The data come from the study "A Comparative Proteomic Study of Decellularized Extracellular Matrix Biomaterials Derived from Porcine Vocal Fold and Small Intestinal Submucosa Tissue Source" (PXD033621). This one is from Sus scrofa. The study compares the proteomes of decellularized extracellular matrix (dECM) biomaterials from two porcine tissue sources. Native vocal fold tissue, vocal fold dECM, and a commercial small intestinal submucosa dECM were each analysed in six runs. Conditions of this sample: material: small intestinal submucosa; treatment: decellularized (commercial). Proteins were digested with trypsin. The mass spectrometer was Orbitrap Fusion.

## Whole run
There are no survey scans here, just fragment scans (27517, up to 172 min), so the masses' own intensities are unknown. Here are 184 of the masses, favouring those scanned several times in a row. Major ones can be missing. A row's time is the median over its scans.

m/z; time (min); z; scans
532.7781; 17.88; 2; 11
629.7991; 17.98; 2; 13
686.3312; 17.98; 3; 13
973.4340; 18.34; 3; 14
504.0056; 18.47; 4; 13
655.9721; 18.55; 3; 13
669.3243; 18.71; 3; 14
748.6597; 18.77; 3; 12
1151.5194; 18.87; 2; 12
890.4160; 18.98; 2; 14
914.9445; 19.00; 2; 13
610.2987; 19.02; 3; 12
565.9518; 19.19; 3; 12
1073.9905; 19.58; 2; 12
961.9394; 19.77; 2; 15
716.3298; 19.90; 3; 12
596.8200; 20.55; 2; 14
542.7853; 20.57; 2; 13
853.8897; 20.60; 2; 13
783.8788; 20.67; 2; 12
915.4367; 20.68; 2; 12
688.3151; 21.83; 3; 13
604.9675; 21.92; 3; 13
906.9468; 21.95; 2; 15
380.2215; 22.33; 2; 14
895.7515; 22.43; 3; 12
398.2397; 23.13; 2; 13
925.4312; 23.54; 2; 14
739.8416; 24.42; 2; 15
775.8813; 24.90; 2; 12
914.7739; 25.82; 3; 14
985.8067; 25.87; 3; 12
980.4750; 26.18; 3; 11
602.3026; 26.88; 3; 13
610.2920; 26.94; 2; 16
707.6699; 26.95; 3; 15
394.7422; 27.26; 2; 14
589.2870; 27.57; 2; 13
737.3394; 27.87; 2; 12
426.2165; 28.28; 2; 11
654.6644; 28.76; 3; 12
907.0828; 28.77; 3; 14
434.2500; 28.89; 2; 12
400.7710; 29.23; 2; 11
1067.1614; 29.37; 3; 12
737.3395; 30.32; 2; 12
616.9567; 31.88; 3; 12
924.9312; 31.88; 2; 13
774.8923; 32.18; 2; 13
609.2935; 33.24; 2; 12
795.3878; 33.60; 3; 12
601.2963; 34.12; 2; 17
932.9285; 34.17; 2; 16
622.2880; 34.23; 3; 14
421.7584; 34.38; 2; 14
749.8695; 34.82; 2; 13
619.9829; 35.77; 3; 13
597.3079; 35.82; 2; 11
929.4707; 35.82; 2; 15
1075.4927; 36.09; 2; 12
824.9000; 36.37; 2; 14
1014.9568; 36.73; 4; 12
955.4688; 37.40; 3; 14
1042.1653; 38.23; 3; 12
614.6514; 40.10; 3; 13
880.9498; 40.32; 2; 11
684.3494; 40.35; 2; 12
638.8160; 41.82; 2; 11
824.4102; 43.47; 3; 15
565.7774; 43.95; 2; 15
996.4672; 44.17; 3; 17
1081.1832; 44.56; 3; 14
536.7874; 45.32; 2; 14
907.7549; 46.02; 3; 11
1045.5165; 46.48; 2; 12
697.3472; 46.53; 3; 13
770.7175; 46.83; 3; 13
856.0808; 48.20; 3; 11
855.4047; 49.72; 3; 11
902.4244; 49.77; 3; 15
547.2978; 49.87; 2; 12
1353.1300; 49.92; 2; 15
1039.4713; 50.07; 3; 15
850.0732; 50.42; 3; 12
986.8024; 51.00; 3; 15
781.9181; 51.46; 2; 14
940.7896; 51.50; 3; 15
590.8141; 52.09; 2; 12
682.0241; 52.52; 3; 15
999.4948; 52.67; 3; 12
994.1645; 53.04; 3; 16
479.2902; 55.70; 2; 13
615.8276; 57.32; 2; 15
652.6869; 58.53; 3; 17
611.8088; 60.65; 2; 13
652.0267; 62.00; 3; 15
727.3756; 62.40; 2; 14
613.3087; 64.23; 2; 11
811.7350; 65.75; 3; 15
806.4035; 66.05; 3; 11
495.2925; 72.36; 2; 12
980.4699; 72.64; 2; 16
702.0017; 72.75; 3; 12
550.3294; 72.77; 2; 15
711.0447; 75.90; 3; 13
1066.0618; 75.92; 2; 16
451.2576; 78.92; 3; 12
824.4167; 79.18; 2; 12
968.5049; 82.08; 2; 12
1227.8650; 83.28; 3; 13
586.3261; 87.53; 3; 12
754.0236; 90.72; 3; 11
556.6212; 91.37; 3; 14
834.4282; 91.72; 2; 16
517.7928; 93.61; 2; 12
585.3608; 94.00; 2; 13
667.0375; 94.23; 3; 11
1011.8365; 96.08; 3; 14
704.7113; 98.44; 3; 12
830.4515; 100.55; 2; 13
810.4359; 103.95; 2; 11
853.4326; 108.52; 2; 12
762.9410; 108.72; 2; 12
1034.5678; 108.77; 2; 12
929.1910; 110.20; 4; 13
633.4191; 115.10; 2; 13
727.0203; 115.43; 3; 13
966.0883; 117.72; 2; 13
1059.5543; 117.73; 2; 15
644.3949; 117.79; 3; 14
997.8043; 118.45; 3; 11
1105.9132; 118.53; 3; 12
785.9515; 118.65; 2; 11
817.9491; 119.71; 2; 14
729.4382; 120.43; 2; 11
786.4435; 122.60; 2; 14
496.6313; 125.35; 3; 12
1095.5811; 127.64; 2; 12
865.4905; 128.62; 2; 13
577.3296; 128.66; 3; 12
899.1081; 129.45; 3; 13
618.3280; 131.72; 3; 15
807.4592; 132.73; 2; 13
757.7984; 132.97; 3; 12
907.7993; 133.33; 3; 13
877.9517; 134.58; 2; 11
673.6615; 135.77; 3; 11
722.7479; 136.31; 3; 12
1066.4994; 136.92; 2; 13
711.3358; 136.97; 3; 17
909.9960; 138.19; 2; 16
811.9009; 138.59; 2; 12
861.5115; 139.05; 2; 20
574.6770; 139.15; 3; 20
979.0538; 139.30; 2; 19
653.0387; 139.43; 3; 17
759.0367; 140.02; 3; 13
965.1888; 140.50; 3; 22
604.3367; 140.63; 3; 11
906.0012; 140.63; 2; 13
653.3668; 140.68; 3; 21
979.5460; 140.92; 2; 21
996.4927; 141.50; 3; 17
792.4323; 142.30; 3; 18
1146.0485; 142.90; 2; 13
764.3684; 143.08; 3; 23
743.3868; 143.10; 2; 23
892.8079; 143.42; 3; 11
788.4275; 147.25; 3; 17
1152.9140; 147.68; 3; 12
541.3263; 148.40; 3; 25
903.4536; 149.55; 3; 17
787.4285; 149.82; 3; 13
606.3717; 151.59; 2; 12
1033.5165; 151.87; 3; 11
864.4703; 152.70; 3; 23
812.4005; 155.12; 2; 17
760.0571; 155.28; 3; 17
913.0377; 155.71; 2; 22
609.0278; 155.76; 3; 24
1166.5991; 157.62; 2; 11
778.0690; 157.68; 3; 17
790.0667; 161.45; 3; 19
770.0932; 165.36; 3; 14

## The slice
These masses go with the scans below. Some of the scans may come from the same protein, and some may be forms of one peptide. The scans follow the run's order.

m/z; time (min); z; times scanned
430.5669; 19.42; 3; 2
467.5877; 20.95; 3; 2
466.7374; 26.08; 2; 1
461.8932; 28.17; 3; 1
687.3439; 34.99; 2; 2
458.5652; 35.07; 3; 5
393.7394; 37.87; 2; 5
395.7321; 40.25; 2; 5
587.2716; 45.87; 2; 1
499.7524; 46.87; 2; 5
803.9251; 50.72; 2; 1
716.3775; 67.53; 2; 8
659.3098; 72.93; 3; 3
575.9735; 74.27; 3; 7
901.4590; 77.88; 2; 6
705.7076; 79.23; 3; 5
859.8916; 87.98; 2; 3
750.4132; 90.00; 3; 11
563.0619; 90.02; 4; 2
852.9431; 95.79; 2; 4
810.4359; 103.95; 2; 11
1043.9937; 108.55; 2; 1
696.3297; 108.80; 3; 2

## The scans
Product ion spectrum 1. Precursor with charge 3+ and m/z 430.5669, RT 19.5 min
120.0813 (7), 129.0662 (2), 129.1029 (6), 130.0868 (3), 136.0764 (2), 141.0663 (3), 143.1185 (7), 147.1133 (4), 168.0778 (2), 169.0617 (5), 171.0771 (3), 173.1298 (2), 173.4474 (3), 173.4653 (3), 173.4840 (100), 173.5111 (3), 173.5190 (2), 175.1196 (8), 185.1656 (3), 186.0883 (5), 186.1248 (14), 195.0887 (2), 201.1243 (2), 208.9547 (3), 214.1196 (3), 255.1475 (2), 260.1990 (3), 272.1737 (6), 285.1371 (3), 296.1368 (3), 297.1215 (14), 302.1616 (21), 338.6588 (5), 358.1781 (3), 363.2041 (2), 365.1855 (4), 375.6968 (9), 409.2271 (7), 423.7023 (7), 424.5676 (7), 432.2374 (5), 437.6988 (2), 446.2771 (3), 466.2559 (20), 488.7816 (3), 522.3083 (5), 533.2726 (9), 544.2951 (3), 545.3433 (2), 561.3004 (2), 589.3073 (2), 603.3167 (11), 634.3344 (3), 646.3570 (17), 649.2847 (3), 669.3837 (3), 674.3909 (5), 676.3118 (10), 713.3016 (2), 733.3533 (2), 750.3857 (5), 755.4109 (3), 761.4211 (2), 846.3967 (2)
Peptide: QGQLLFHGHPR
Probability: 99%
Source protein: Collagen alpha-5(VI) chain (COL6A5, A0A8D1H7U8)
Assignments:
| m/z | ion |
|---|---|
| 120.0813 | Imm-F |
| 168.0778 | b2-H2O |
| 169.0617 | b2-NH3 |
| 175.1196 | y1 |
| 186.0883 | b2 |
| 255.1475 | y2-NH3 |
| 272.1737 | y2 |
| 296.1368 | b3-H2O |
| 297.1215 | b3-NH3 |
| 302.1616 | y5(2+) |
| 375.6968 | y6(2+) |
| 424.5676 | precursor-H2O(3+) |
| 432.2374 | y7(2+) |
| 466.2559 | y4 |
| 488.7816 | y8(2+) |
| 522.3083 | b5-H2O |
| 544.2951 | y9-NH3(2+) |
| 603.3167 | y5 |
| 669.3837 | b6-H2O |
| 733.3533 | y6-NH3 |
| 750.3857 | y6 |

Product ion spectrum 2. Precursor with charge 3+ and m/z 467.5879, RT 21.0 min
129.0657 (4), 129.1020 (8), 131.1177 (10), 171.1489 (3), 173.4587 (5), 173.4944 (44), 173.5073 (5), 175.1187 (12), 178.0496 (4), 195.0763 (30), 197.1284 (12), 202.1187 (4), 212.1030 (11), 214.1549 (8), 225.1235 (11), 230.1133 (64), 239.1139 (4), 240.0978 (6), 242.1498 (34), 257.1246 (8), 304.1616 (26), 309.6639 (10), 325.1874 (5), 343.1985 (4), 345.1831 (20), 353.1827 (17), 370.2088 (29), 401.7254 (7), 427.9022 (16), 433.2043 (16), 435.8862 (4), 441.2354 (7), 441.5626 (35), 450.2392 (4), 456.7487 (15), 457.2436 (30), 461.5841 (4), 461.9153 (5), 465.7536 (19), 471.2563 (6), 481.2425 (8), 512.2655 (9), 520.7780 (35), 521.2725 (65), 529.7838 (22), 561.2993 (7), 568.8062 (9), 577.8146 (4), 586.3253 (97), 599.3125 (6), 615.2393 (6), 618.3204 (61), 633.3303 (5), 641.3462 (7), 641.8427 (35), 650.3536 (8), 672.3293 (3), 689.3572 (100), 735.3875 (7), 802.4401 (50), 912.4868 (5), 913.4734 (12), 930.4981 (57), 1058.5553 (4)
Peptide: TQLQQIAGKEER
Probability: 99%
Source protein: Collagen alpha-5(VI) chain (COL6A5, A0A8D1H7U8)
Assignments:
| m/z | ion |
|---|---|
| 129.0657 | internal-AG |
| 175.1187 | y1 |
| 202.1187 | a2 |
| 212.1030 | b2-H2O |
| 214.1549 | internal-QL-CO |
| 230.1133 | b2 |
| 242.1498 | internal-QL |
| 257.1246 | internal-QQ |
| 304.1616 | y2 |
| 309.6639 | y5(2+) |
| 325.1874 | b3-H2O |
| 343.1985 | b3 |
| 345.1831 | y6(2+) |
| 370.2088 | internal-QLQ |
| 401.7254 | y7(2+) |
| 433.2043 | y3 |
| 456.7487 | y8-H2O(2+) |
| 457.2436 | y8-NH3(2+) |
| 461.5841 | precursor-H2O(3+) |
| 461.9153 | precursor-NH3(3+) |
| 465.7536 | y8(2+) |
| 471.2563 | b4 |
| 520.7780 | y9-H2O(2+) |
| 521.2725 | y9-NH3(2+) |
| 529.7838 | y9(2+) |
| 561.2993 | y4 |
| 577.8146 | y10-NH3(2+) |
| 586.3253 | y10(2+) |
| 599.3125 | b5 |
| 618.3204 | y5 |
| 641.3462 | y11-H2O(2+) |
| 641.8427 | y11-NH3(2+) |
| 650.3536 | y11(2+) |
| 672.3293 | y6-NH3 |
| 689.3572 | y6 |
| 802.4401 | y7 |
| 912.4868 | y8-H2O |
| 913.4734 | y8-NH3 |
| 930.4981 | y8 |
| 1058.5553 | y9 |

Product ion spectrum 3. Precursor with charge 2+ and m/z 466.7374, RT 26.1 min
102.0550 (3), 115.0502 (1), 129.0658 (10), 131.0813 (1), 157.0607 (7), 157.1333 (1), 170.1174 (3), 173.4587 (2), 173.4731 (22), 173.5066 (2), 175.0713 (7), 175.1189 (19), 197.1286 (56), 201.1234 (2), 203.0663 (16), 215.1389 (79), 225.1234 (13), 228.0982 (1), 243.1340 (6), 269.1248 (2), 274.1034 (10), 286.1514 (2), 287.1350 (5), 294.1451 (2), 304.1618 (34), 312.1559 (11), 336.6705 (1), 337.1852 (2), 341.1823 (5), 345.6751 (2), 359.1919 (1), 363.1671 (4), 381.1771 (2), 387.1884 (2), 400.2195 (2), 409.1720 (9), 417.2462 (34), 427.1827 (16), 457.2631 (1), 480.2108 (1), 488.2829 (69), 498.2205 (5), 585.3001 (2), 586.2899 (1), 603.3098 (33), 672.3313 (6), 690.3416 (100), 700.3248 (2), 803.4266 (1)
Peptide: EISDAIER
Probability: 99%
Source protein: Collagen alpha-5(VI) chain (COL6A5, A0A8D1H7U8)
Assignments:
| m/z | ion |
|---|---|
| 102.0550 | a1 |
| 175.0713 | internal-SD-CO |
| 175.1189 | y1 |
| 201.1234 | internal-IS |
| 203.0663 | internal-SD |
| 215.1389 | a2 |
| 225.1234 | b2-H2O |
| 243.1340 | b2 |
| 274.1034 | internal-SDA |
| 286.1514 | y2-H2O |
| 287.1350 | y2-NH3 |
| 304.1618 | y2 |
| 312.1559 | b3-H2O |
| 336.6705 | y6-H2O(2+) |
| 345.6751 | y6(2+) |
| 387.1884 | internal-ISDA |
| 400.2195 | y3-NH3 |
| 417.2462 | y3 |
| 427.1827 | b4-H2O |
| 488.2829 | y4 |
| 498.2205 | b5-H2O |
| 585.3001 | y5-H2O |
| 603.3098 | y5 |
| 672.3313 | y6-H2O |
| 690.3416 | y6 |
| 803.4266 | y7 |

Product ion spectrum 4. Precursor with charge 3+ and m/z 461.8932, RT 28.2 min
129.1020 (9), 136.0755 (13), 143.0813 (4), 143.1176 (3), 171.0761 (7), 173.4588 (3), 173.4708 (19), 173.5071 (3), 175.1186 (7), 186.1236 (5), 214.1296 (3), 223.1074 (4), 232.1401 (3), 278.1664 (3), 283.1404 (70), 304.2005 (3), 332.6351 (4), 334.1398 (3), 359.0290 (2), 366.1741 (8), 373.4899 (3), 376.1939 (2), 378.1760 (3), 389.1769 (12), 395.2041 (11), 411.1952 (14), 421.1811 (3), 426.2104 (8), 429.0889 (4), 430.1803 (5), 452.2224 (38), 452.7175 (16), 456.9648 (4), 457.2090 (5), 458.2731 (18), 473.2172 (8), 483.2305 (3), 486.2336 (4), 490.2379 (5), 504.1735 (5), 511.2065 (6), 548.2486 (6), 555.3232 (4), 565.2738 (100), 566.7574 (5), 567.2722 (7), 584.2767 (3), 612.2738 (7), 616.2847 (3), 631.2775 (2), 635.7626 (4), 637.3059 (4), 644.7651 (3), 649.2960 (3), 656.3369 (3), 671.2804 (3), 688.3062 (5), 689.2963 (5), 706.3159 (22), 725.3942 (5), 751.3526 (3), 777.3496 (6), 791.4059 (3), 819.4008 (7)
Peptide: GKQGDYGIP[+15.9949]GYGR
Probability: 90%
Source protein: Collagen alpha-5(VI) chain (COL6A5, A0A8D1H7U8)
Assignments:
| m/z | ion |
|---|---|
| 136.0755 | Imm-Y |
| 143.0813 | internal-P[+15.9949]G-CO |
| 171.0761 | internal-P[+15.9949]G |
| 175.1186 | y1 |
| 186.1236 | b2 |
| 214.1296 | y2-H2O |
| 232.1401 | y2 |
| 283.1404 | y5(2+) |
| 334.1398 | internal-P[+15.9949]GY |
| 378.1760 | y3-NH3 |
| 395.2041 | y3 |
| 452.2224 | y4 |
| 486.2336 | b5 |
| 548.2486 | y5-NH3 |
| 565.2738 | y5 |
| 631.2775 | b6-H2O |
| 649.2960 | b6 |
| 688.3062 | b7-H2O |
| 689.2963 | b7-NH3 |
| 706.3159 | b7 |
| 791.4059 | a8 |
| 819.4008 | b8 |

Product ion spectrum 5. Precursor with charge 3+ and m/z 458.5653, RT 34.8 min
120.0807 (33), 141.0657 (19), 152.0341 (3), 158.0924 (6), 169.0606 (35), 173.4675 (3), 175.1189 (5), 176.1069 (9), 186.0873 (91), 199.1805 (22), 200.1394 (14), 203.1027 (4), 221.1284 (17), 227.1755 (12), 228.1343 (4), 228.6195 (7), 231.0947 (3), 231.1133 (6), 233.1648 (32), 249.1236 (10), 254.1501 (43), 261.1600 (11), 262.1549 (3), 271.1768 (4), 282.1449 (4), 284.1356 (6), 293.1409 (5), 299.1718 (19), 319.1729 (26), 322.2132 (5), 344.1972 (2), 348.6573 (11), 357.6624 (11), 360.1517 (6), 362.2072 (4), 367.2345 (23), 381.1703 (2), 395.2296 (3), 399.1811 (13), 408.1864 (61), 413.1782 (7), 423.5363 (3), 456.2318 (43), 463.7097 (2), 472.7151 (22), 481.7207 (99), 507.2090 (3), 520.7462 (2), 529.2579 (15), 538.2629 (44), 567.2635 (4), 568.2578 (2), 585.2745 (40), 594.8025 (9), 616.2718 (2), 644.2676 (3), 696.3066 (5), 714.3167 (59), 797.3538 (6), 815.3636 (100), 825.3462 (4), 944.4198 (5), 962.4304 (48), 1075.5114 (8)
Peptide: ANILFTEEHGSR
Probability: 99%
Source protein: Collagen alpha-5(VI) chain (COL6A5, A0A8D1H7U8)
Assignments:
| m/z | ion |
|---|---|
| 120.0807 | Imm-F |
| 158.0924 | a2 |
| 169.0606 | b2-NH3 |
| 175.1189 | y1 |
| 186.0873 | b2 |
| 199.1805 | internal-IL-CO |
| 200.1394 | internal-NI-CO |
| 221.1284 | internal-FT-CO |
| 227.1755 | internal-IL |
| 228.1343 | internal-NI |
| 228.6195 | y4(2+) |
| 231.1133 | internal-FT-H2O |
| 233.1648 | internal-LF-CO |
| 249.1236 | internal-FT |
| 261.1600 | internal-LF |
| 271.1768 | a3 |
| 282.1449 | b3-NH3 |
| 284.1356 | y5-H2O(2+) |
| 293.1409 | y5(2+) |
| 299.1718 | b3 |
| 319.1729 | y3 |
| 344.1972 | internal-LFT-H2O |
| 348.6573 | y6-H2O(2+) |
| 357.6624 | y6(2+) |
| 362.2072 | internal-LFT |
| 395.2296 | b4-NH3 |
| 399.1811 | y7-H2O(2+) |
| 408.1864 | y7(2+) |
| 456.2318 | y4 |
| 472.7151 | y8-H2O(2+) |
| 481.7207 | y8(2+) |
| 507.2090 | internal-FTEE |
| 529.2579 | y9-H2O(2+) |
| 538.2629 | y9(2+) |
| 567.2635 | y5-H2O |
| 585.2745 | y5 |
| 594.8025 | y10(2+) |
| 696.3066 | y6-H2O |
| 714.3167 | y6 |
| 797.3538 | y7-H2O |
| 815.3636 | y7 |
| 944.4198 | y8-H2O |
| 962.4304 | y8 |
| 1075.5114 | y9 |

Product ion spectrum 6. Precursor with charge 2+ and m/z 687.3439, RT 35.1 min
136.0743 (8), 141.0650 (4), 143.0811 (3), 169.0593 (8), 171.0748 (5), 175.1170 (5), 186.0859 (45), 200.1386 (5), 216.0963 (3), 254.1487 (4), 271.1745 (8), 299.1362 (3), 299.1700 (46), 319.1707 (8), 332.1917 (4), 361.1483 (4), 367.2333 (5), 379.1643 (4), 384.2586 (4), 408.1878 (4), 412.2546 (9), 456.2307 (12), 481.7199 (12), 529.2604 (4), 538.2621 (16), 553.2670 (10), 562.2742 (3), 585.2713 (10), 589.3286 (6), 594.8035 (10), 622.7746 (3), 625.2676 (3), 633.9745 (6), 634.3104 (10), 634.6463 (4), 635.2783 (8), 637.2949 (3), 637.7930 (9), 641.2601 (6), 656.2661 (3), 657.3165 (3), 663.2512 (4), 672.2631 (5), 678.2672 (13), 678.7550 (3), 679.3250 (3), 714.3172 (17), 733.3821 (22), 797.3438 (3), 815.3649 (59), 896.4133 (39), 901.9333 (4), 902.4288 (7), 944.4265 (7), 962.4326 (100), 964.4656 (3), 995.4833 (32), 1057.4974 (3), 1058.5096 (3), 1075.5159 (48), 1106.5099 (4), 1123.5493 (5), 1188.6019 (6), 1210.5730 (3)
The same neutral mass as scan 5, in a different charge state and at about the same time. The peaks in common include that scan's y6, y7, y7(2+), y8, y8(2+), y9, y9(2+) and y10(2+).
Peptide: ANILFTEEHGSR
Probability: 99%
Source protein: Collagen alpha-5(VI) chain (COL6A5, A0A8D1H7U8)
Assignments:
| m/z | ion |
|---|---|
| 169.0593 | b2-NH3 |
| 175.1170 | y1 |
| 186.0859 | b2 |
| 271.1745 | a3 |
| 299.1700 | b3 |
| 319.1707 | y3 |
| 384.2586 | a4 |
| 408.1878 | y7(2+) |
| 412.2546 | b4 |
| 456.2307 | y4 |
| 481.7199 | y8(2+) |
| 529.2604 | y9-H2O(2+) |
| 538.2621 | y9(2+) |
| 585.2713 | y5 |
| 594.8035 | y10(2+) |
| 714.3172 | y6 |
| 797.3438 | y7-H2O |
| 815.3649 | y7 |
| 944.4265 | y8-H2O |
| 962.4326 | y8 |
| 1057.4974 | y9-H2O |
| 1058.5096 | y9-H2O M+1 |
| 1075.5159 | y9 |
| 1188.6019 | y10 |

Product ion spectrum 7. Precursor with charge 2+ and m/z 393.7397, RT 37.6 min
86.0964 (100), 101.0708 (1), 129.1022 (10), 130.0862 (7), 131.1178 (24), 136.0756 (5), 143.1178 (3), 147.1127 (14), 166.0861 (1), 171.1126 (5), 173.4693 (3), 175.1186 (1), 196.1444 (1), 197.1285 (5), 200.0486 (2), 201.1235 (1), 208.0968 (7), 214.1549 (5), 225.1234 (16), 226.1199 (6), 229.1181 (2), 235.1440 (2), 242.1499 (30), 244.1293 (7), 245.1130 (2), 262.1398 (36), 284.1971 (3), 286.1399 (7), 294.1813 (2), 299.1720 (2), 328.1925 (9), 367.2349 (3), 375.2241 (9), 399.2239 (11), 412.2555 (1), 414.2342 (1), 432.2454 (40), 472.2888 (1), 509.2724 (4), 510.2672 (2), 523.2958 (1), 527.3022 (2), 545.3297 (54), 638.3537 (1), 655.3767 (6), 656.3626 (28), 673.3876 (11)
Peptide: IQIGLDK
Probability: 99%
Source protein: Collagen alpha-5(VI) chain (COL6A5, A0A8D1H7U8)
Assignments:
| m/z | ion |
|---|---|
| 86.0964 | Imm-L/I |
| 101.0708 | Imm-Q |
| 129.1022 | y1-H2O |
| 130.0862 | y1-NH3 |
| 143.1178 | internal-IG-CO |
| 147.1127 | y1 |
| 171.1126 | internal-IG |
| 201.1235 | internal-LD-CO |
| 214.1549 | a2 |
| 225.1234 | b2-NH3 |
| 229.1181 | internal-LD |
| 242.1499 | b2 |
| 244.1293 | y2-H2O |
| 245.1130 | y2-NH3 |
| 262.1398 | y2 |
| 284.1971 | internal-IGL |
| 286.1399 | internal-GLD |
| 299.1720 | internal-QIG |
| 328.1925 | y6-H2O(2+) |
| 375.2241 | y3 |
| 399.2239 | internal-IGLD |
| 412.2555 | b4 |
| 414.2342 | y4-H2O |
| 432.2454 | y4 |
| 545.3297 | y5 |
| 655.3767 | y6-H2O |
| 656.3626 | y6-NH3 |
| 673.3876 | y6 |

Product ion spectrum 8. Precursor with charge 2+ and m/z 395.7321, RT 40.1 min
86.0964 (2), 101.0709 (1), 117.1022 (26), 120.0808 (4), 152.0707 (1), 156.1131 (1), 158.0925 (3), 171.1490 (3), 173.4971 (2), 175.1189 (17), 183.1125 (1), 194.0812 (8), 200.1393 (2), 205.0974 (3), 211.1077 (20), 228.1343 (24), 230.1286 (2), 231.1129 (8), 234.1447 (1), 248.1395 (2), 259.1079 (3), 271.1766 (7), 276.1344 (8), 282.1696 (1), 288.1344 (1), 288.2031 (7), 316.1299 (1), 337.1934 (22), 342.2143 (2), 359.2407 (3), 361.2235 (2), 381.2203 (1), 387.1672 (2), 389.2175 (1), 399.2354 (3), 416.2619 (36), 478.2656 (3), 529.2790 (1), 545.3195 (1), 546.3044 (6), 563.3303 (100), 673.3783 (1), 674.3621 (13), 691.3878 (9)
Peptide: VQFGALR
Probability: 99%
Source protein: Collagen alpha-5(VI) chain (COL6A5, A0A8D1H7U8)
Assignments:
| m/z | ion |
|---|---|
| 86.0964 | Imm-L/I |
| 101.0709 | Imm-Q |
| 120.0808 | Imm-F |
| 158.0925 | y1-NH3 |
| 175.1189 | y1 |
| 200.1393 | a2 |
| 205.0974 | internal-FG |
| 211.1077 | b2-NH3 |
| 228.1343 | b2 |
| 248.1395 | internal-QF-CO |
| 271.1766 | y2-NH3 |
| 276.1344 | internal-QF |
| 282.1696 | y5(2+) |
| 288.2031 | y2 |
| 342.2143 | y3-NH3 |
| 359.2407 | y3 |
| 389.2175 | internal-FGAL |
| 399.2354 | y4-NH3 |
| 416.2619 | y4 |
| 546.3044 | y5-NH3 |
| 563.3303 | y5 |
| 674.3621 | y6-NH3 |
| 691.3878 | y6 |

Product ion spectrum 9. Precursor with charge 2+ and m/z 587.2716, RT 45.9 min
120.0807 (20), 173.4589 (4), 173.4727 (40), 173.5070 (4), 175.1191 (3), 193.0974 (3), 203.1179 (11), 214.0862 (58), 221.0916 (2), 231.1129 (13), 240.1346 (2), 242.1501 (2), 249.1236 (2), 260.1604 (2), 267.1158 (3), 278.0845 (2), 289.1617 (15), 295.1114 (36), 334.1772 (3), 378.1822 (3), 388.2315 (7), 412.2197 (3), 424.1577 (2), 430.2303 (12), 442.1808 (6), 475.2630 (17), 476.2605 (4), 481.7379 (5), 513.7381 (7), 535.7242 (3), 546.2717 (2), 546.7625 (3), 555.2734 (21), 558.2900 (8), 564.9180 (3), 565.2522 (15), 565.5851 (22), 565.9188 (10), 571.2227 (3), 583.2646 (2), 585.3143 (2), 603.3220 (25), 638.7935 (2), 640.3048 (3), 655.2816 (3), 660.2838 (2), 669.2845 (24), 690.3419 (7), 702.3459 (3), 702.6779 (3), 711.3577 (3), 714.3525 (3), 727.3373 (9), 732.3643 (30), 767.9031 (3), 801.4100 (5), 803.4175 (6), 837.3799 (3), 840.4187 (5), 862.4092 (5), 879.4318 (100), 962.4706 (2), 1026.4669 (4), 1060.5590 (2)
Peptide: FM[+15.9949]FEQSVGGR
Probability: 99%
Source protein: Collagen alpha-5(VI) chain (COL6A5, A0A8D1H7U8)
Assignments:
| m/z | ion |
|---|---|
| 120.0807 | Imm-F |
| 175.1191 | y1 |
| 231.1129 | b2-CH4SO |
| 267.1158 | a2 |
| 289.1617 | y3 |
| 295.1114 | b2 |
| 378.1822 | b3-CH4SO |
| 388.2315 | y4 |
| 424.1577 | internal-M[+15.9949]FE |
| 442.1808 | b3 |
| 475.2630 | y5 |
| 481.7379 | y9-CH4SO(2+) |
| 513.7381 | y9(2+) |
| 555.2734 | precursor-CH4SO(2+) |
| 571.2227 | b4 |
| 585.3143 | y6-H2O |
| 603.3220 | y6 |
| 714.3525 | y7-H2O |
| 732.3643 | y7 |
| 862.4092 | y8-NH3 |
| 879.4318 | y8 |
| 962.4706 | y9-CH4SO |
| 1026.4669 | y9 |

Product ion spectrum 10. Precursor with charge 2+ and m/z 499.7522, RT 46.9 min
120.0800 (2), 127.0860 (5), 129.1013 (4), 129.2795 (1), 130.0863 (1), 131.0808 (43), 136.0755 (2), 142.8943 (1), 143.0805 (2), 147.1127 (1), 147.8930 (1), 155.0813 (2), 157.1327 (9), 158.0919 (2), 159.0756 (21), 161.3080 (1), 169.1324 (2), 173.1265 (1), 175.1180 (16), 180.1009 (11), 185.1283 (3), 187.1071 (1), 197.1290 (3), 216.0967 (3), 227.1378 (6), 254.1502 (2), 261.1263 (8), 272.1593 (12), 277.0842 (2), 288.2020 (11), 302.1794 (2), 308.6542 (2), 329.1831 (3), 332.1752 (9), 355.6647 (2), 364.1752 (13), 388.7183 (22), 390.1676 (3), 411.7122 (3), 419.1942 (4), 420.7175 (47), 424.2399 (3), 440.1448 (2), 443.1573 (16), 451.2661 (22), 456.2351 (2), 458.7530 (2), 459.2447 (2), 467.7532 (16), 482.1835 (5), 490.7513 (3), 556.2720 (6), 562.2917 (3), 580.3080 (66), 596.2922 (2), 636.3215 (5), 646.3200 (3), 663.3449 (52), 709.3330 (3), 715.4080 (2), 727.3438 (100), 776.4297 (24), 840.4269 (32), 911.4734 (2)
Peptide: SAIM[+15.9949]EYLR
Probability: 99%
Source protein: Collagen alpha-5(VI) chain (COL6A5, A0A8D1H7U8)
Assignments:
| m/z | ion |
|---|---|
| 131.0808 | a2 |
| 136.0755 | Imm-Y |
| 157.1327 | internal-AI-CO |
| 158.0919 | y1-NH3 |
| 159.0756 | b2 |
| 175.1180 | y1 |
| 185.1283 | internal-AI |
| 254.1502 | b3-H2O |
| 261.1263 | internal-IM[+15.9949] |
| 272.1593 | b3 |
| 277.0842 | internal-M[+15.9949]E |
| 288.2020 | y2 |
| 332.1752 | y5-CH4SO(2+) |
| 355.6647 | y5-NH3(2+) |
| 364.1752 | y5(2+) |
| 388.7183 | y6-CH4SO(2+) |
| 390.1676 | internal-IM[+15.9949]E |
| 411.7122 | y6-H2O(2+) |
| 419.1942 | b4 |
| 420.7175 | y6(2+) |
| 424.2399 | y7-CH4SO(2+) |
| 440.1448 | internal-M[+15.9949]EY |
| 451.2661 | y3 |
| 456.2351 | y7(2+) |
| 467.7532 | precursor-CH4SO(2+) |
| 490.7513 | precursor-H2O(2+) |
| 562.2917 | y4-H2O |
| 580.3080 | y4 |
| 663.3449 | y5-CH4SO |
| 709.3330 | y5-H2O |
| 727.3438 | y5 |
| 776.4297 | y6-CH4SO |
| 840.4269 | y6 |

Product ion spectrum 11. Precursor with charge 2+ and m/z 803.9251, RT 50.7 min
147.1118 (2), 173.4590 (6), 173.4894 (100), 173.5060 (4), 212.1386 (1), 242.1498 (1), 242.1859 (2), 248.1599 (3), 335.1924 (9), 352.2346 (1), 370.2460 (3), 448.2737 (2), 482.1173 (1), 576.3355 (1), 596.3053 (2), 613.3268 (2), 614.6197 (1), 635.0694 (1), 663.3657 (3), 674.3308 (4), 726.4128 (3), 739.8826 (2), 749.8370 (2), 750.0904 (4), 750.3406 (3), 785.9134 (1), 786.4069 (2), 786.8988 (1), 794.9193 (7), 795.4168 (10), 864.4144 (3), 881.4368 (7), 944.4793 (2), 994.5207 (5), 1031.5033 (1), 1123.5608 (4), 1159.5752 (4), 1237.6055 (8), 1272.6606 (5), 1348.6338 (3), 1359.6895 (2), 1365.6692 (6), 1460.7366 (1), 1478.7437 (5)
Peptide: KLQNEIW[+31.9898]SQISTK
Probability: 90%
Source protein: Collagen alpha-5(VI) chain (COL6A5, A0A8D1H7U8)
Assignments:
| m/z | ion |
|---|---|
| 147.1118 | y1 |
| 242.1498 | internal-LQ |
| 242.1859 | b2 |
| 248.1599 | y2 |
| 335.1924 | y3 |
| 352.2346 | b3-H2O |
| 370.2460 | b3 |
| 448.2737 | y4 |
| 576.3355 | y5 |
| 596.3053 | b5-NH3 |
| 613.3268 | b5 |
| 663.3657 | y6 |
| 674.3308 | y11-H2O(2+) |
| 726.4128 | b6 |
| 739.8826 | y12(2+) |
| 794.9193 | precursor-H2O(2+) |
| 795.4168 | precursor-NH3(2+) |
| 864.4144 | y7-NH3 |
| 881.4368 | y7 |
| 944.4793 | b7 |
| 994.5207 | y8 |
| 1123.5608 | y9 |
| 1159.5752 | b9 |
| 1237.6055 | y10 |
| 1272.6606 | b10 |
| 1348.6338 | y11-NH3 |
| 1359.6895 | b11 |
| 1365.6692 | y11 |
| 1460.7366 | b12 |
| 1478.7437 | y12 |

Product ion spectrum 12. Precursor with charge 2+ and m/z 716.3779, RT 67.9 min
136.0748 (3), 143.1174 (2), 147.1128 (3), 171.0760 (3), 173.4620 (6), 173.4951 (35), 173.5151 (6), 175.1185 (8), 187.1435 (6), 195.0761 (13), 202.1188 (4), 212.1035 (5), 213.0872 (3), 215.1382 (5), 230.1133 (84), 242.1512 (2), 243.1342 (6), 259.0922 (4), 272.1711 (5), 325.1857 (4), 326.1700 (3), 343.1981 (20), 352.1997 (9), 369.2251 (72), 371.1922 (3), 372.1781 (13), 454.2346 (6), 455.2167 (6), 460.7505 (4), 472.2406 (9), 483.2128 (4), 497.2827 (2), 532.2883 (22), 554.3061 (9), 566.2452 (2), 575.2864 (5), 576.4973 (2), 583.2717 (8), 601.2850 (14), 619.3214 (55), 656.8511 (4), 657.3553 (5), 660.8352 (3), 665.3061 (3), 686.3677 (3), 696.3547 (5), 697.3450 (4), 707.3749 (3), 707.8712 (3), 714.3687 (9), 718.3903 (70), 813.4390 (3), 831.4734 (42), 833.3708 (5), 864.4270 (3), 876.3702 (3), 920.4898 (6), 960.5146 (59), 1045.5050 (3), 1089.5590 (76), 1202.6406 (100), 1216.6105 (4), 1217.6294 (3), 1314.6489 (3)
Peptide: TQLEEIVSYPPR
Probability: 99%
Source protein: Collagen alpha-5(VI) chain (COL6A5, A0A8D1H7U8)
Assignments:
| m/z | ion |
|---|---|
| 136.0748 | Imm-Y |
| 175.1185 | y1 |
| 202.1188 | a2 |
| 212.1035 | b2-H2O |
| 213.0872 | b2-NH3 |
| 215.1382 | internal-LE-CO |
| 230.1133 | b2 |
| 242.1512 | internal-QL |
| 243.1342 | internal-LE |
| 259.0922 | internal-EE |
| 272.1711 | y2 |
| 325.1857 | b3-H2O |
| 326.1700 | b3-NH3 |
| 343.1981 | b3 |
| 352.1997 | y3-NH3 |
| 369.2251 | y3 |
| 371.1922 | internal-QLE |
| 372.1781 | internal-LEE |
| 454.2346 | b4-H2O |
| 455.2167 | b4-NH3 |
| 472.2406 | b4 |
| 532.2883 | y4 |
| 583.2717 | b5-H2O |
| 601.2850 | b5 |
| 619.3214 | y5 |
| 656.8511 | y11-H2O(2+) |
| 657.3553 | y11-H2O(2+) M+1 |
| 686.3677 | a6 |
| 696.3547 | b6-H2O |
| 697.3450 | b6-NH3 |
| 707.3749 | precursor-H2O(2+) |
| 707.8712 | precursor-NH3(2+) |
| 714.3687 | b6 |
| 718.3903 | y6 |
| 813.4390 | b7 |
| 831.4734 | y7 |
| 960.5146 | y8 |
| 1089.5590 | y9 |
| 1202.6406 | y10 |

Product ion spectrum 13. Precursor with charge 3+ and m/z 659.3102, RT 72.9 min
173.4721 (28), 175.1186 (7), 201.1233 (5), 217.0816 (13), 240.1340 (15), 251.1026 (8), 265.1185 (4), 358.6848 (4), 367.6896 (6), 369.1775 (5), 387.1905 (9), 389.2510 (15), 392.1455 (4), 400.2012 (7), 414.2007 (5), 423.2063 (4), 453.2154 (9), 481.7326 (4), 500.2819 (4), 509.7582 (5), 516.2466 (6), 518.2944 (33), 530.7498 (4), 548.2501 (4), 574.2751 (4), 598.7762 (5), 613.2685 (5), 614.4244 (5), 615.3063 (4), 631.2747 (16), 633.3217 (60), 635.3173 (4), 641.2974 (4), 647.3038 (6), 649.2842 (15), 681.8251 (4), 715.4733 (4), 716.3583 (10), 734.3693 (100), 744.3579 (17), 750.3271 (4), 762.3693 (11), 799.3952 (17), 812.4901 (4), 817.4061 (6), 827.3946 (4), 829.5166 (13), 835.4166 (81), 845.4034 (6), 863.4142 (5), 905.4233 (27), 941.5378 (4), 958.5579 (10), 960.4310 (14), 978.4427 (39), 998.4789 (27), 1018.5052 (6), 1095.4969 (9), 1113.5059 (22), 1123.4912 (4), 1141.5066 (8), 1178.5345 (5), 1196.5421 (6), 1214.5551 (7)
Peptide: EKEFDITDYTTDETLR
Probability: 99%
Source protein: Collagen alpha-5(VI) chain (COL6A5, A0A8D1H7U8)
Assignments:
| m/z | ion |
|---|---|
| 175.1186 | y1 |
| 217.0816 | internal-TD |
| 240.1340 | b2-H2O |
| 265.1185 | internal-YT |
| 358.6848 | y6-H2O(2+) |
| 367.6896 | y6(2+) |
| 369.1775 | b3-H2O |
| 387.1905 | b3 |
| 389.2510 | y3 |
| 392.1455 | internal-EFD |
| 423.2063 | b7-H2O(2+) |
| 500.2819 | y4-H2O |
| 516.2466 | b4-H2O |
| 518.2944 | y4 |
| 548.2501 | y9-H2O(2+) |
| 598.7762 | y10-H2O(2+) |
| 613.2685 | b10-NH3(2+) |
| 615.3063 | y5-H2O |
| 631.2747 | b5-H2O |
| 633.3217 | y5 |
| 649.2842 | b5 |
| 716.3583 | y6-H2O |
| 734.3693 | y6 |
| 744.3579 | b6-H2O |
| 762.3693 | b6 |
| 817.4061 | y7-H2O |
| 835.4166 | y7 |
| 845.4034 | b7-H2O |
| 863.4142 | b7 |
| 960.4310 | b8-H2O |
| 978.4427 | b8 |
| 998.4789 | y8 |
| 1095.4969 | y9-H2O |
| 1113.5059 | y9 |
| 1123.4912 | b9-H2O |
| 1141.5066 | b9 |
| 1196.5421 | y10-H2O |
| 1214.5551 | y10 |
Likely also present: RPPGGPGGGGDLENTLQLIK (3+, m/z 659.36): y5 614.4244, y6 715.4733, y7 829.5166, b11 905.4233, y8 958.5579, b12 1018.5052

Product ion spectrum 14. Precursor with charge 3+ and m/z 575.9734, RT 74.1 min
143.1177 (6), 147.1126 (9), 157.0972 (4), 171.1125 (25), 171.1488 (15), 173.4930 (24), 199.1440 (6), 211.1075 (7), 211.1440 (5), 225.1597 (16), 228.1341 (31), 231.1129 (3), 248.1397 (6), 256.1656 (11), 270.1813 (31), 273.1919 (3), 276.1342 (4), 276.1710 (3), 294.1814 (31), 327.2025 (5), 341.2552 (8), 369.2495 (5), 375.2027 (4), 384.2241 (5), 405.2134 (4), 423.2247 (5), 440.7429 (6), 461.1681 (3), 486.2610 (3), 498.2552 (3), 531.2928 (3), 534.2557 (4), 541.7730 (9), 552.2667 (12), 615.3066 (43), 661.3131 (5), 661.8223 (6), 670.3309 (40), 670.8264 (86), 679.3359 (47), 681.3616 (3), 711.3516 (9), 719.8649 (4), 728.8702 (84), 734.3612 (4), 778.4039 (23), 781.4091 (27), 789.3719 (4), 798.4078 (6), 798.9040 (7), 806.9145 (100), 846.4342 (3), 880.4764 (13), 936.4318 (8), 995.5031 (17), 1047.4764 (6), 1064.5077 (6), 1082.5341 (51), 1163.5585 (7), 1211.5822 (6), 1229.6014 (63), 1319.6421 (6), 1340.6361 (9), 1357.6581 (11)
Peptide: IGVVQFSDVTKEEFK
Probability: 99%
Source protein: Collagen alpha-5(VI) chain (COL6A5, A0A8D1H7U8)
Assignments:
| m/z | ion |
|---|---|
| 143.1177 | a2 |
| 147.1126 | y1 |
| 157.0972 | internal-GV |
| 171.1125 | b2 |
| 171.1488 | internal-VV-CO |
| 199.1440 | internal-VV |
| 228.1341 | internal-VQ |
| 248.1397 | internal-QF-CO |
| 256.1656 | internal-GVV |
| 270.1813 | b3 |
| 276.1342 | internal-QF |
| 276.1710 | y2-H2O |
| 294.1814 | y2 |
| 327.2025 | internal-VVQ |
| 341.2552 | a4 |
| 369.2495 | b4 |
| 375.2027 | internal-VQF |
| 384.2241 | internal-GVVQ |
| 405.2134 | y3-H2O |
| 423.2247 | y3 |
| 440.7429 | y7(2+) |
| 498.2552 | y8(2+) |
| 534.2557 | y4-H2O |
| 541.7730 | y9(2+) |
| 552.2667 | y4 |
| 615.3066 | y10(2+) |
| 670.3309 | y11-H2O(2+) |
| 670.8264 | y11-NH3(2+) |
| 679.3359 | y11(2+) |
| 719.8649 | y12-H2O(2+) |
| 728.8702 | y12(2+) |
| 778.4039 | y13(2+) |
| 781.4091 | y6 |
| 798.4078 | y14-NH3(2+) |
| 798.9040 | y14-NH3(2+) M+1 |
| 806.9145 | y14(2+) |
| 846.4342 | b8 |
| 880.4764 | y7 |
| 995.5031 | y8 |
| 1082.5341 | y9 |
| 1229.6014 | y10 |
| 1340.6361 | y11-NH3 |
| 1357.6581 | y11 |

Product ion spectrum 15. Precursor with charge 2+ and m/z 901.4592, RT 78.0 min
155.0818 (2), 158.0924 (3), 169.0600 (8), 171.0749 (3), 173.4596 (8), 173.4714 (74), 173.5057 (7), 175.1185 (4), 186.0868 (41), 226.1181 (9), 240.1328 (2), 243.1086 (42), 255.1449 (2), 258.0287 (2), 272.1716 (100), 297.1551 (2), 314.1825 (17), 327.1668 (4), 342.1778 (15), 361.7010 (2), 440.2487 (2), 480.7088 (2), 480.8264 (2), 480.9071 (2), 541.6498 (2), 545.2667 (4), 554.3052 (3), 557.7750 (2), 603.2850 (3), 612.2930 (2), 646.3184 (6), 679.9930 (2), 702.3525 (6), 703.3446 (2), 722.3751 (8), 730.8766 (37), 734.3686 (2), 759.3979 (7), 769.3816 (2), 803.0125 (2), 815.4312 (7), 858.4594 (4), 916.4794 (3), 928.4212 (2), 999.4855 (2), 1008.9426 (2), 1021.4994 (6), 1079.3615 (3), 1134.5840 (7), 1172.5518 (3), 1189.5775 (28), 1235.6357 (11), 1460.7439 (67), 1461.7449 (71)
Peptide: NAGVPQTLM[+31.9898]VITSADPR
Probability: 90%
Source protein: Collagen alpha-5(VI) chain (COL6A5, A0A8D1H7U8)
Assignments:
| m/z | ion |
|---|---|
| 158.0924 | a2 |
| 169.0600 | b2-NH3 |
| 175.1185 | y1 |
| 186.0868 | b2 |
| 226.1181 | internal-PQ |
| 243.1086 | b3 |
| 255.1449 | y2-NH3 |
| 272.1716 | y2 |
| 314.1825 | a4 |
| 327.1668 | internal-PQT |
| 342.1778 | b4 |
| 440.2487 | internal-PQTL |
| 545.2667 | y5 |
| 603.2850 | internal-PQTLM[+31.9898] |
| 646.3184 | y6 |
| 702.3525 | internal-PQTLM[+31.9898]V |
| 730.8766 | y13(2+) |
| 759.3979 | y7 |
| 858.4594 | y8 |
| 1021.4994 | y9 |
| 1134.5840 | y10 |
| 1235.6357 | y11 |
| 1460.7439 | y13 |
| 1461.7449 | y13 M+1 |

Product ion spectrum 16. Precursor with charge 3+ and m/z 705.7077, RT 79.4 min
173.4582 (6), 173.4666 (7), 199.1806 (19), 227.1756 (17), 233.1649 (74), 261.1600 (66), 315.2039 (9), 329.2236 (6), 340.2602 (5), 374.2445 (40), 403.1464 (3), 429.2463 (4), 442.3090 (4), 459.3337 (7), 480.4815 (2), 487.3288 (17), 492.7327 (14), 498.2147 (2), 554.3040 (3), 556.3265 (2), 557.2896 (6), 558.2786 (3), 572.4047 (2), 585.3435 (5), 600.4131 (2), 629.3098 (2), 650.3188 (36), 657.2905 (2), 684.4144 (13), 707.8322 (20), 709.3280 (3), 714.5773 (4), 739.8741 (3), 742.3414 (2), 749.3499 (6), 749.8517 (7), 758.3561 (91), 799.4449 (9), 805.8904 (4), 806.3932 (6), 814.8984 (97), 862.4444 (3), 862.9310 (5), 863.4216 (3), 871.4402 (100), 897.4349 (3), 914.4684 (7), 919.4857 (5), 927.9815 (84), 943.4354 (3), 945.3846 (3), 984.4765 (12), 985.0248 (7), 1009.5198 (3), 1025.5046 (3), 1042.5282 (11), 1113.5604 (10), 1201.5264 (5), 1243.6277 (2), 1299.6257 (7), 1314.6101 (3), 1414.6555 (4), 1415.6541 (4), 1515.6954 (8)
Peptide: FLILITDGEAQDDVRNPAK
Probability: 99%
Source protein: Collagen alpha-5(VI) chain (COL6A5, A0A8D1H7U8)
Assignments:
| m/z | ion |
|---|---|
| 199.1806 | internal-LI-CO |
| 227.1756 | internal-LI |
| 233.1649 | a2 |
| 261.1600 | b2 |
| 315.2039 | y3 |
| 340.2602 | internal-LIL |
| 374.2445 | b3 |
| 403.1464 | internal-TDGE |
| 429.2463 | y4 |
| 459.3337 | a4 |
| 487.3288 | b4 |
| 557.2896 | y10(2+) |
| 585.3435 | y5 |
| 600.4131 | b5 |
| 650.3188 | y12(2+) |
| 684.4144 | y6 |
| 707.8322 | y13(2+) |
| 749.3499 | y14-H2O(2+) |
| 749.8517 | y14-H2O(2+) M+1 |
| 758.3561 | y14(2+) |
| 799.4449 | y7 |
| 805.8904 | y15-H2O(2+) |
| 806.3932 | y15-H2O(2+) M+1 |
| 814.8984 | y15(2+) |
| 862.9310 | y16-NH3(2+) |
| 871.4402 | y16(2+) |
| 897.4349 | y8-NH3 |
| 914.4684 | y8 |
| 927.9815 | y17(2+) |
| 1025.5046 | y9-NH3 |
| 1042.5282 | y9 |
| 1113.5604 | y10 |
| 1299.6257 | y12 |
| 1414.6555 | y13 |
| 1415.6541 | y13 M+1 |
| 1515.6954 | y14 |

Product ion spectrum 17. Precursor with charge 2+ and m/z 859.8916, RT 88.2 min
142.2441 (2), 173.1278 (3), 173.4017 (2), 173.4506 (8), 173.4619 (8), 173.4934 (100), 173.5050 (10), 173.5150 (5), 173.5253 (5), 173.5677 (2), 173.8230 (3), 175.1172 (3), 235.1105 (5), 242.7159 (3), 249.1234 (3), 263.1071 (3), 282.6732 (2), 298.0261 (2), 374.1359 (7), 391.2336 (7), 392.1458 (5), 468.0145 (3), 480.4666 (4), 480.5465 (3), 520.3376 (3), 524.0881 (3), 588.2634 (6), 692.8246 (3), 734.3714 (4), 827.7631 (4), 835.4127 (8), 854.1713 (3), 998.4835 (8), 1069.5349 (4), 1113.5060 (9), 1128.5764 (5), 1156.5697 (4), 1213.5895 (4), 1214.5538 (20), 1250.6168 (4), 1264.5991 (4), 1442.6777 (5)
Compared with scan 13, this peptide measures about 257.14 Da lighter. Shared peaks include scan 13's y1, y6, y7, y8, y9 and y10. Moved by the same mass: that scan's b5 to 392.1458 (b3 here).
Peptide: EFDITDYTTDETLR
Probability: 99%
Source protein: Collagen alpha-5(VI) chain (COL6A5, A0A8D1H7U8)
Assignments:
| m/z | ion |
|---|---|
| 175.1172 | y1 |
| 249.1234 | a2 |
| 374.1359 | b3-H2O |
| 392.1458 | b3 |
| 588.2634 | b5-H2O |
| 734.3714 | y6 |
| 835.4127 | y7 |
| 998.4835 | y8 |
| 1113.5060 | y9 |
| 1214.5538 | y10 |
| 1442.6777 | y12 |

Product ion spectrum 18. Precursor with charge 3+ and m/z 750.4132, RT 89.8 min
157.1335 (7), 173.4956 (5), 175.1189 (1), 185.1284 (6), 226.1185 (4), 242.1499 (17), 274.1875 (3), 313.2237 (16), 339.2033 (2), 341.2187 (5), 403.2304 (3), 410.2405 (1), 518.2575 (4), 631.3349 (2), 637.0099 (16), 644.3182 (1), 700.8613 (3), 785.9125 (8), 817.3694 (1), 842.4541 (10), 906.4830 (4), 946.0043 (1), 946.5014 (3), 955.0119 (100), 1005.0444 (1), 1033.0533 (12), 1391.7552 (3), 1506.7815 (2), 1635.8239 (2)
Peptide: ALGVPQIAVLVTNRPSDDEVR
Probability: 99%
Source protein: Collagen alpha-5(VI) chain (COL6A5, A0A8D1H7U8)
Assignments:
| m/z | ion |
|---|---|
| 157.1335 | a2 |
| 175.1189 | y1 |
| 185.1284 | b2 |
| 226.1185 | internal-PQ |
| 242.1499 | b3 |
| 274.1875 | y2 |
| 313.2237 | a4 |
| 339.2033 | internal-PQI |
| 341.2187 | b4 |
| 403.2304 | y3 |
| 410.2405 | internal-PQIA |
| 518.2575 | y4 |
| 644.3182 | y11(2+) |
| 700.8613 | y12(2+) |
| 785.9125 | y14(2+) |
| 817.3694 | y7 |
| 842.4541 | y15(2+) |
| 906.4830 | y16(2+) |
| 946.0043 | y17-H2O(2+) |
| 946.5014 | y17-NH3(2+) |
| 955.0119 | y17(2+) |
| 1033.0533 | y19(2+) |

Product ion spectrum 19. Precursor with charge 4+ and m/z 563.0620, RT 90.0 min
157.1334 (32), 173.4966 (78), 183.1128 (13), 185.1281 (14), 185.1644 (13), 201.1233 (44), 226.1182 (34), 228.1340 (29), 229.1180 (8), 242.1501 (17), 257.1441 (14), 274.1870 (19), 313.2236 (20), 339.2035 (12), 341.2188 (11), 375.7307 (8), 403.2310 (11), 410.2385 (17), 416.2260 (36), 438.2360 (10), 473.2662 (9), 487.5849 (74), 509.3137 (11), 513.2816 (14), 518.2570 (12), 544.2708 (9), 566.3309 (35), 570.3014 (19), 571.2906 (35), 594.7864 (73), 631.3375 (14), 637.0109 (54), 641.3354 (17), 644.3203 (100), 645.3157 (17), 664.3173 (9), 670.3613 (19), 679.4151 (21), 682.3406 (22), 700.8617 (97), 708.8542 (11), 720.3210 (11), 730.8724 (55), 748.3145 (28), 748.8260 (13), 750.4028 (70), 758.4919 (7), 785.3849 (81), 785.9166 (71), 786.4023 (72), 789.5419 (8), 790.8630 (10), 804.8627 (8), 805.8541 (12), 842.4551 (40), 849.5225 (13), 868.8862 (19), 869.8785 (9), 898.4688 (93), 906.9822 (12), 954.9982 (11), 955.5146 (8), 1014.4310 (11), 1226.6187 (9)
The same neutral mass as scan 18, in a different charge state and at about the same time. Recurring here: scan 18's b4, y2, y3, y4, y11(2+), y12(2+), y14(2+) and y15(2+).
Peptide: ALGVPQIAVLVTNRPSDDEVR
Probability: 99%
Source protein: Collagen alpha-5(VI) chain (COL6A5, A0A8D1H7U8)
Assignments:
| m/z | ion |
|---|---|
| 157.1334 | a2 |
| 183.1128 | internal-VT-H2O |
| 185.1281 | b2 |
| 201.1233 | internal-VT |
| 226.1182 | internal-PQ |
| 229.1180 | internal-EV |
| 242.1501 | b3 |
| 274.1870 | y2 |
| 313.2236 | a4 |
| 339.2035 | internal-PQI |
| 341.2188 | b4 |
| 403.2310 | y3 |
| 410.2385 | internal-PQIA |
| 518.2570 | y4 |
| 566.3309 | b6 |
| 594.7864 | y10(2+) |
| 637.0109 | y17(3+) |
| 644.3203 | y11(2+) |
| 679.4151 | b7 |
| 700.8617 | y12(2+) |
| 720.3210 | y6 |
| 750.4028 | y13(2+) |
| 785.9166 | y14(2+) |
| 842.4551 | y15(2+) |
| 849.5225 | b9 |

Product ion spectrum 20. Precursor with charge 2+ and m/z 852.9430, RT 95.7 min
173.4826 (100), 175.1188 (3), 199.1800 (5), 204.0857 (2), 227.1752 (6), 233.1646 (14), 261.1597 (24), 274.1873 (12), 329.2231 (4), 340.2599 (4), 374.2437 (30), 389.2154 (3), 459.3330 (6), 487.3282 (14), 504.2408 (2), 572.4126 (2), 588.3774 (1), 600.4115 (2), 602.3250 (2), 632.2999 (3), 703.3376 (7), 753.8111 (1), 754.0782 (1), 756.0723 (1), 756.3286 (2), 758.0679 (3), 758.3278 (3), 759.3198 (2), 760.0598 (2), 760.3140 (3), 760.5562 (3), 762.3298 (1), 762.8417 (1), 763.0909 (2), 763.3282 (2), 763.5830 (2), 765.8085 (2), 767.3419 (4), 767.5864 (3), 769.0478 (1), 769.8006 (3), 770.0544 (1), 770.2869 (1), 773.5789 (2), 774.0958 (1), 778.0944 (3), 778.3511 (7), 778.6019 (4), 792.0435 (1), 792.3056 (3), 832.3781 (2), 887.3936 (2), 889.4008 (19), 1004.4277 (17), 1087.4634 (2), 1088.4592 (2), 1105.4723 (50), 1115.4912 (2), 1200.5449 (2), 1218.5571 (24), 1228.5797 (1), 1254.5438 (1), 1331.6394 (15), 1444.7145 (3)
Relative to scan 16, this peptide measures about 410.23 Da lighter. Recurring here: that scan's b2, b3, b4 and b5. Shifted by that mass: that scan's y5 to 175.1188 (y1 here), y6 to 274.1873 (y2 here), y7 to 389.2154 (y3 here), y8 to 504.2408 (y4 here), y9 to 632.2999 (y5 here).
Peptide: FLILITDGEAQDDVR
Probability: 99%
Source protein: Collagen alpha-5(VI) chain (COL6A5, A0A8D1H7U8)
Assignments:
| m/z | ion |
|---|---|
| 175.1188 | y1 |
| 199.1800 | internal-LI-CO |
| 227.1752 | internal-LI |
| 233.1646 | a2 |
| 261.1597 | b2 |
| 274.1873 | y2 |
| 340.2599 | internal-LIL |
| 374.2437 | b3 |
| 389.2154 | y3 |
| 459.3330 | a4 |
| 487.3282 | b4 |
| 504.2408 | y4 |
| 572.4126 | a5 |
| 600.4115 | b5 |
| 632.2999 | y5 |
| 703.3376 | y6 |
| 832.3781 | y7 |
| 889.4008 | y8 |
| 1004.4277 | y9 |
| 1087.4634 | y10-H2O |
| 1088.4592 | y10-H2O M+1 |
| 1105.4723 | y10 |
| 1200.5449 | y11-H2O |
| 1218.5571 | y11 |
| 1331.6394 | y12 |
| 1444.7145 | y13 |

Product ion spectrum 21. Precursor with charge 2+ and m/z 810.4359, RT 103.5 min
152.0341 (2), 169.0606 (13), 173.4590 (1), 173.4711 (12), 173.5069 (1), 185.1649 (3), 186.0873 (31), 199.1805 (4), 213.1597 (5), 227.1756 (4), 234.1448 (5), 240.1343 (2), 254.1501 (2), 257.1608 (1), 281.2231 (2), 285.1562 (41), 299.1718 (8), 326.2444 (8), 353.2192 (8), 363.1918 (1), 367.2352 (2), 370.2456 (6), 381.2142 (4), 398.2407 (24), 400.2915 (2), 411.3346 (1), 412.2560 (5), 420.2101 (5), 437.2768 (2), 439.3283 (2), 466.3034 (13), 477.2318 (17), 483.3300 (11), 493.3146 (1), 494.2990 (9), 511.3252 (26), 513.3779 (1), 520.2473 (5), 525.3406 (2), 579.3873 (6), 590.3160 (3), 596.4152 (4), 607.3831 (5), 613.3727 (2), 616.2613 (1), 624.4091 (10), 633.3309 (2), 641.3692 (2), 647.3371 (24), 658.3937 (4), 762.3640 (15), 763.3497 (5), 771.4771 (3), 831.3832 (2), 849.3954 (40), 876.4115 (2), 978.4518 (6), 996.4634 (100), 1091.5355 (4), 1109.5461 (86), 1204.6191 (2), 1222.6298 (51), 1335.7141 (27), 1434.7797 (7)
Peptide: GQVLLIFSDGLGGESK
Probability: 99%
Source protein: Collagen alpha-5(VI) chain (COL6A5, A0A8D1H7U8)
Assignments:
| m/z | ion |
|---|---|
| 169.0606 | b2-NH3 |
| 185.1649 | internal-VL-CO |
| 186.0873 | b2 |
| 199.1805 | internal-LL-CO |
| 213.1597 | internal-VL |
| 227.1756 | internal-LL |
| 234.1448 | y2 |
| 257.1608 | a3 |
| 285.1562 | b3 |
| 326.2444 | internal-VLL |
| 363.1918 | y3 |
| 370.2456 | a4 |
| 381.2142 | b4-NH3 |
| 398.2407 | b4 |
| 420.2101 | y4 |
| 439.3283 | internal-VLLI |
| 477.2318 | y5 |
| 483.3300 | a5 |
| 493.3146 | b5-H2O |
| 494.2990 | b5-NH3 |
| 511.3252 | b5 |
| 590.3160 | y6 |
| 596.4152 | a6 |
| 607.3831 | b6-NH3 |
| 624.4091 | b6 |
| 647.3371 | y7 |
| 762.3640 | y8 |
| 771.4771 | b7 |
| 831.3832 | y9-H2O |
| 849.3954 | y9 |
| 978.4518 | y10-H2O |
| 996.4634 | y10 |
| 1091.5355 | y11-H2O |
| 1109.5461 | y11 |
| 1204.6191 | y12-H2O |
| 1222.6298 | y12 |
| 1335.7141 | y13 |
| 1434.7797 | y14 |

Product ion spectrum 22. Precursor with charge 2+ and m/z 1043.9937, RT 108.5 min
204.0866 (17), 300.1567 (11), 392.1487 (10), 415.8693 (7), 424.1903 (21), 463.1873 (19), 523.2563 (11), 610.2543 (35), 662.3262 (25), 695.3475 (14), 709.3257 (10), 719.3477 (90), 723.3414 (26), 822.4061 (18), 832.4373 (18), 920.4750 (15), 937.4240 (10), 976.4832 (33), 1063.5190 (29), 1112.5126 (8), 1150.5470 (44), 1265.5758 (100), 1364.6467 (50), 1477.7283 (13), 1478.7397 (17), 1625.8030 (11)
Peptide: ADIM[+31.9898]FLVDSSGSIGPENFR
Probability: 90%
Source protein: Collagen alpha-5(VI) chain (COL6A5, A0A8D1H7U8)
Assignments:
| m/z | ion |
|---|---|
| 300.1567 | b3 |
| 392.1487 | internal-DIM[+31.9898] |
| 424.1903 | internal-IM[+31.9898]F |
| 463.1873 | b4 |
| 523.2563 | y10-H2O(2+) |
| 610.2543 | b5 |
| 662.3262 | y5 |
| 695.3475 | a6 |
| 719.3477 | y6 |
| 723.3414 | b6 |
| 822.4061 | b7 |
| 832.4373 | y7 |
| 976.4832 | y9 |
| 1063.5190 | y10 |
| 1150.5470 | y11 |
| 1265.5758 | y12 |
| 1364.6467 | y13 |
| 1477.7283 | y14 |
| 1478.7397 | y14 M+1 |

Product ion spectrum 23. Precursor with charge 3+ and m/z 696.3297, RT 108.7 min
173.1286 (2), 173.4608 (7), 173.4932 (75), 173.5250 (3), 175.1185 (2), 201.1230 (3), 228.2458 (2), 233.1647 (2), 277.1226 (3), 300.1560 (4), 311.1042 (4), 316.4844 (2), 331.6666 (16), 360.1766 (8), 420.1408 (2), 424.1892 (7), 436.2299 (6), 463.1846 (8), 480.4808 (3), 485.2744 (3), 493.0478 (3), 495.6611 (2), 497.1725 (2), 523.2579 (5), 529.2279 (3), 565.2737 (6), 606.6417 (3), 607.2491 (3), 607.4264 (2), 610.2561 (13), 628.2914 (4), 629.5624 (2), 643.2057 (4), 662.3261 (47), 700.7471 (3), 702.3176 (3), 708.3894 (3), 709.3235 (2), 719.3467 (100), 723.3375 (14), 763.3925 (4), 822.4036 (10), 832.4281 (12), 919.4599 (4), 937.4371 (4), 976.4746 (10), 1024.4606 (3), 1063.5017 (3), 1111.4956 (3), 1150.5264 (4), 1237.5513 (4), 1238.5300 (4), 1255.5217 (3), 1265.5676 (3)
Same neutral mass as scan 22, at another charge and at about the same time. Shared peaks include that scan's b6, b7, y5, y6, y7, y9, y10 and y12.
Peptide: ADIM[+31.9898]FLVDSSGSIGPENFR
Probability: 90%
Source protein: Collagen alpha-5(VI) chain (COL6A5, A0A8D1H7U8)
Assignments:
| m/z | ion |
|---|---|
| 173.1286 | internal-SI-CO |
| 175.1185 | y1 |
| 201.1230 | internal-SI |
| 277.1226 | internal-IM[+31.9898] |
| 300.1560 | b3 |
| 311.1042 | internal-M[+31.9898]F |
| 331.6666 | y5(2+) |
| 360.1766 | y6(2+) |
| 424.1892 | internal-IM[+31.9898]F |
| 436.2299 | y3 |
| 463.1846 | b4 |
| 523.2579 | y10-H2O(2+) |
| 565.2737 | y4 |
| 610.2561 | b5 |
| 662.3261 | y5 |
| 702.3176 | y6-NH3 |
| 719.3467 | y6 |
| 723.3375 | b6 |
| 822.4036 | b7 |
| 832.4281 | y7 |
| 919.4599 | y8 |
| 937.4371 | b8 |
| 976.4746 | y9 |
| 1024.4606 | b9 |
| 1063.5017 | y10 |
| 1111.4956 | b10 |
| 1237.5513 | b12-H2O |
| 1265.5676 | y12 |

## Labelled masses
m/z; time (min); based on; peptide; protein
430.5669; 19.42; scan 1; QGQLLFHGHPR; COL6A5
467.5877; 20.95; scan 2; TQLQQIAGKEER; COL6A5
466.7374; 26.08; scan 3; EISDAIER; COL6A5
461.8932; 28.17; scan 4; GKQGDYGIP[+15.9949]GYGR; COL6A5
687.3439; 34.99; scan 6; ANILFTEEHGSR; COL6A5
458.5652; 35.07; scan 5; ANILFTEEHGSR; COL6A5
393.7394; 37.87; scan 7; IQIGLDK; COL6A5
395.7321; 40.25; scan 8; VQFGALR; COL6A5
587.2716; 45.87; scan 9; FM[+15.9949]FEQSVGGR; COL6A5
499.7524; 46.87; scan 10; SAIM[+15.9949]EYLR; COL6A5
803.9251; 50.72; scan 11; KLQNEIW[+31.9898]SQISTK; COL6A5
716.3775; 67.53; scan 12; TQLEEIVSYPPR; COL6A5
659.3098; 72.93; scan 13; EKEFDITDYTTDETLR; COL6A5
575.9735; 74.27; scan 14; IGVVQFSDVTKEEFK; COL6A5
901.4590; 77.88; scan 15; NAGVPQTLM[+31.9898]VITSADPR; COL6A5
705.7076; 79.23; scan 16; FLILITDGEAQDDVRNPAK; COL6A5
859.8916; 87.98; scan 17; EFDITDYTTDETLR; COL6A5
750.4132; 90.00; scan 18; ALGVPQIAVLVTNRPSDDEVR; COL6A5
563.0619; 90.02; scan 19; ALGVPQIAVLVTNRPSDDEVR; COL6A5
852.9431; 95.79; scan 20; FLILITDGEAQDDVR; COL6A5
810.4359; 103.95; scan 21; GQVLLIFSDGLGGESK; COL6A5
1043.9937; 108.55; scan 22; ADIM[+31.9898]FLVDSSGSIGPENFR; COL6A5
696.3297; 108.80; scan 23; ADIM[+31.9898]FLVDSSGSIGPENFR; COL6A5

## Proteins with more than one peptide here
- Scans 1, 2, 3, 4, 5, 6, 7, 8, 9, 10, 11, 12, 13, 14, 15, 16, 17, 18, 19, 20, 21, 22 and 23: 20 peptides of Collagen alpha-5(VI) chain (COL6A5, A0A8D1H7U8). These scans cover residues 330-350, 374-385, 407-419, 486-501, 579-590, 622-640, 653-659, 662-676, 685-692, 726-744, 846-852, 868-875, 893-904, 1086-1095, 1097-1113, 1199-1209, 1295-1310 and 1641-1653 of its 2593 residues.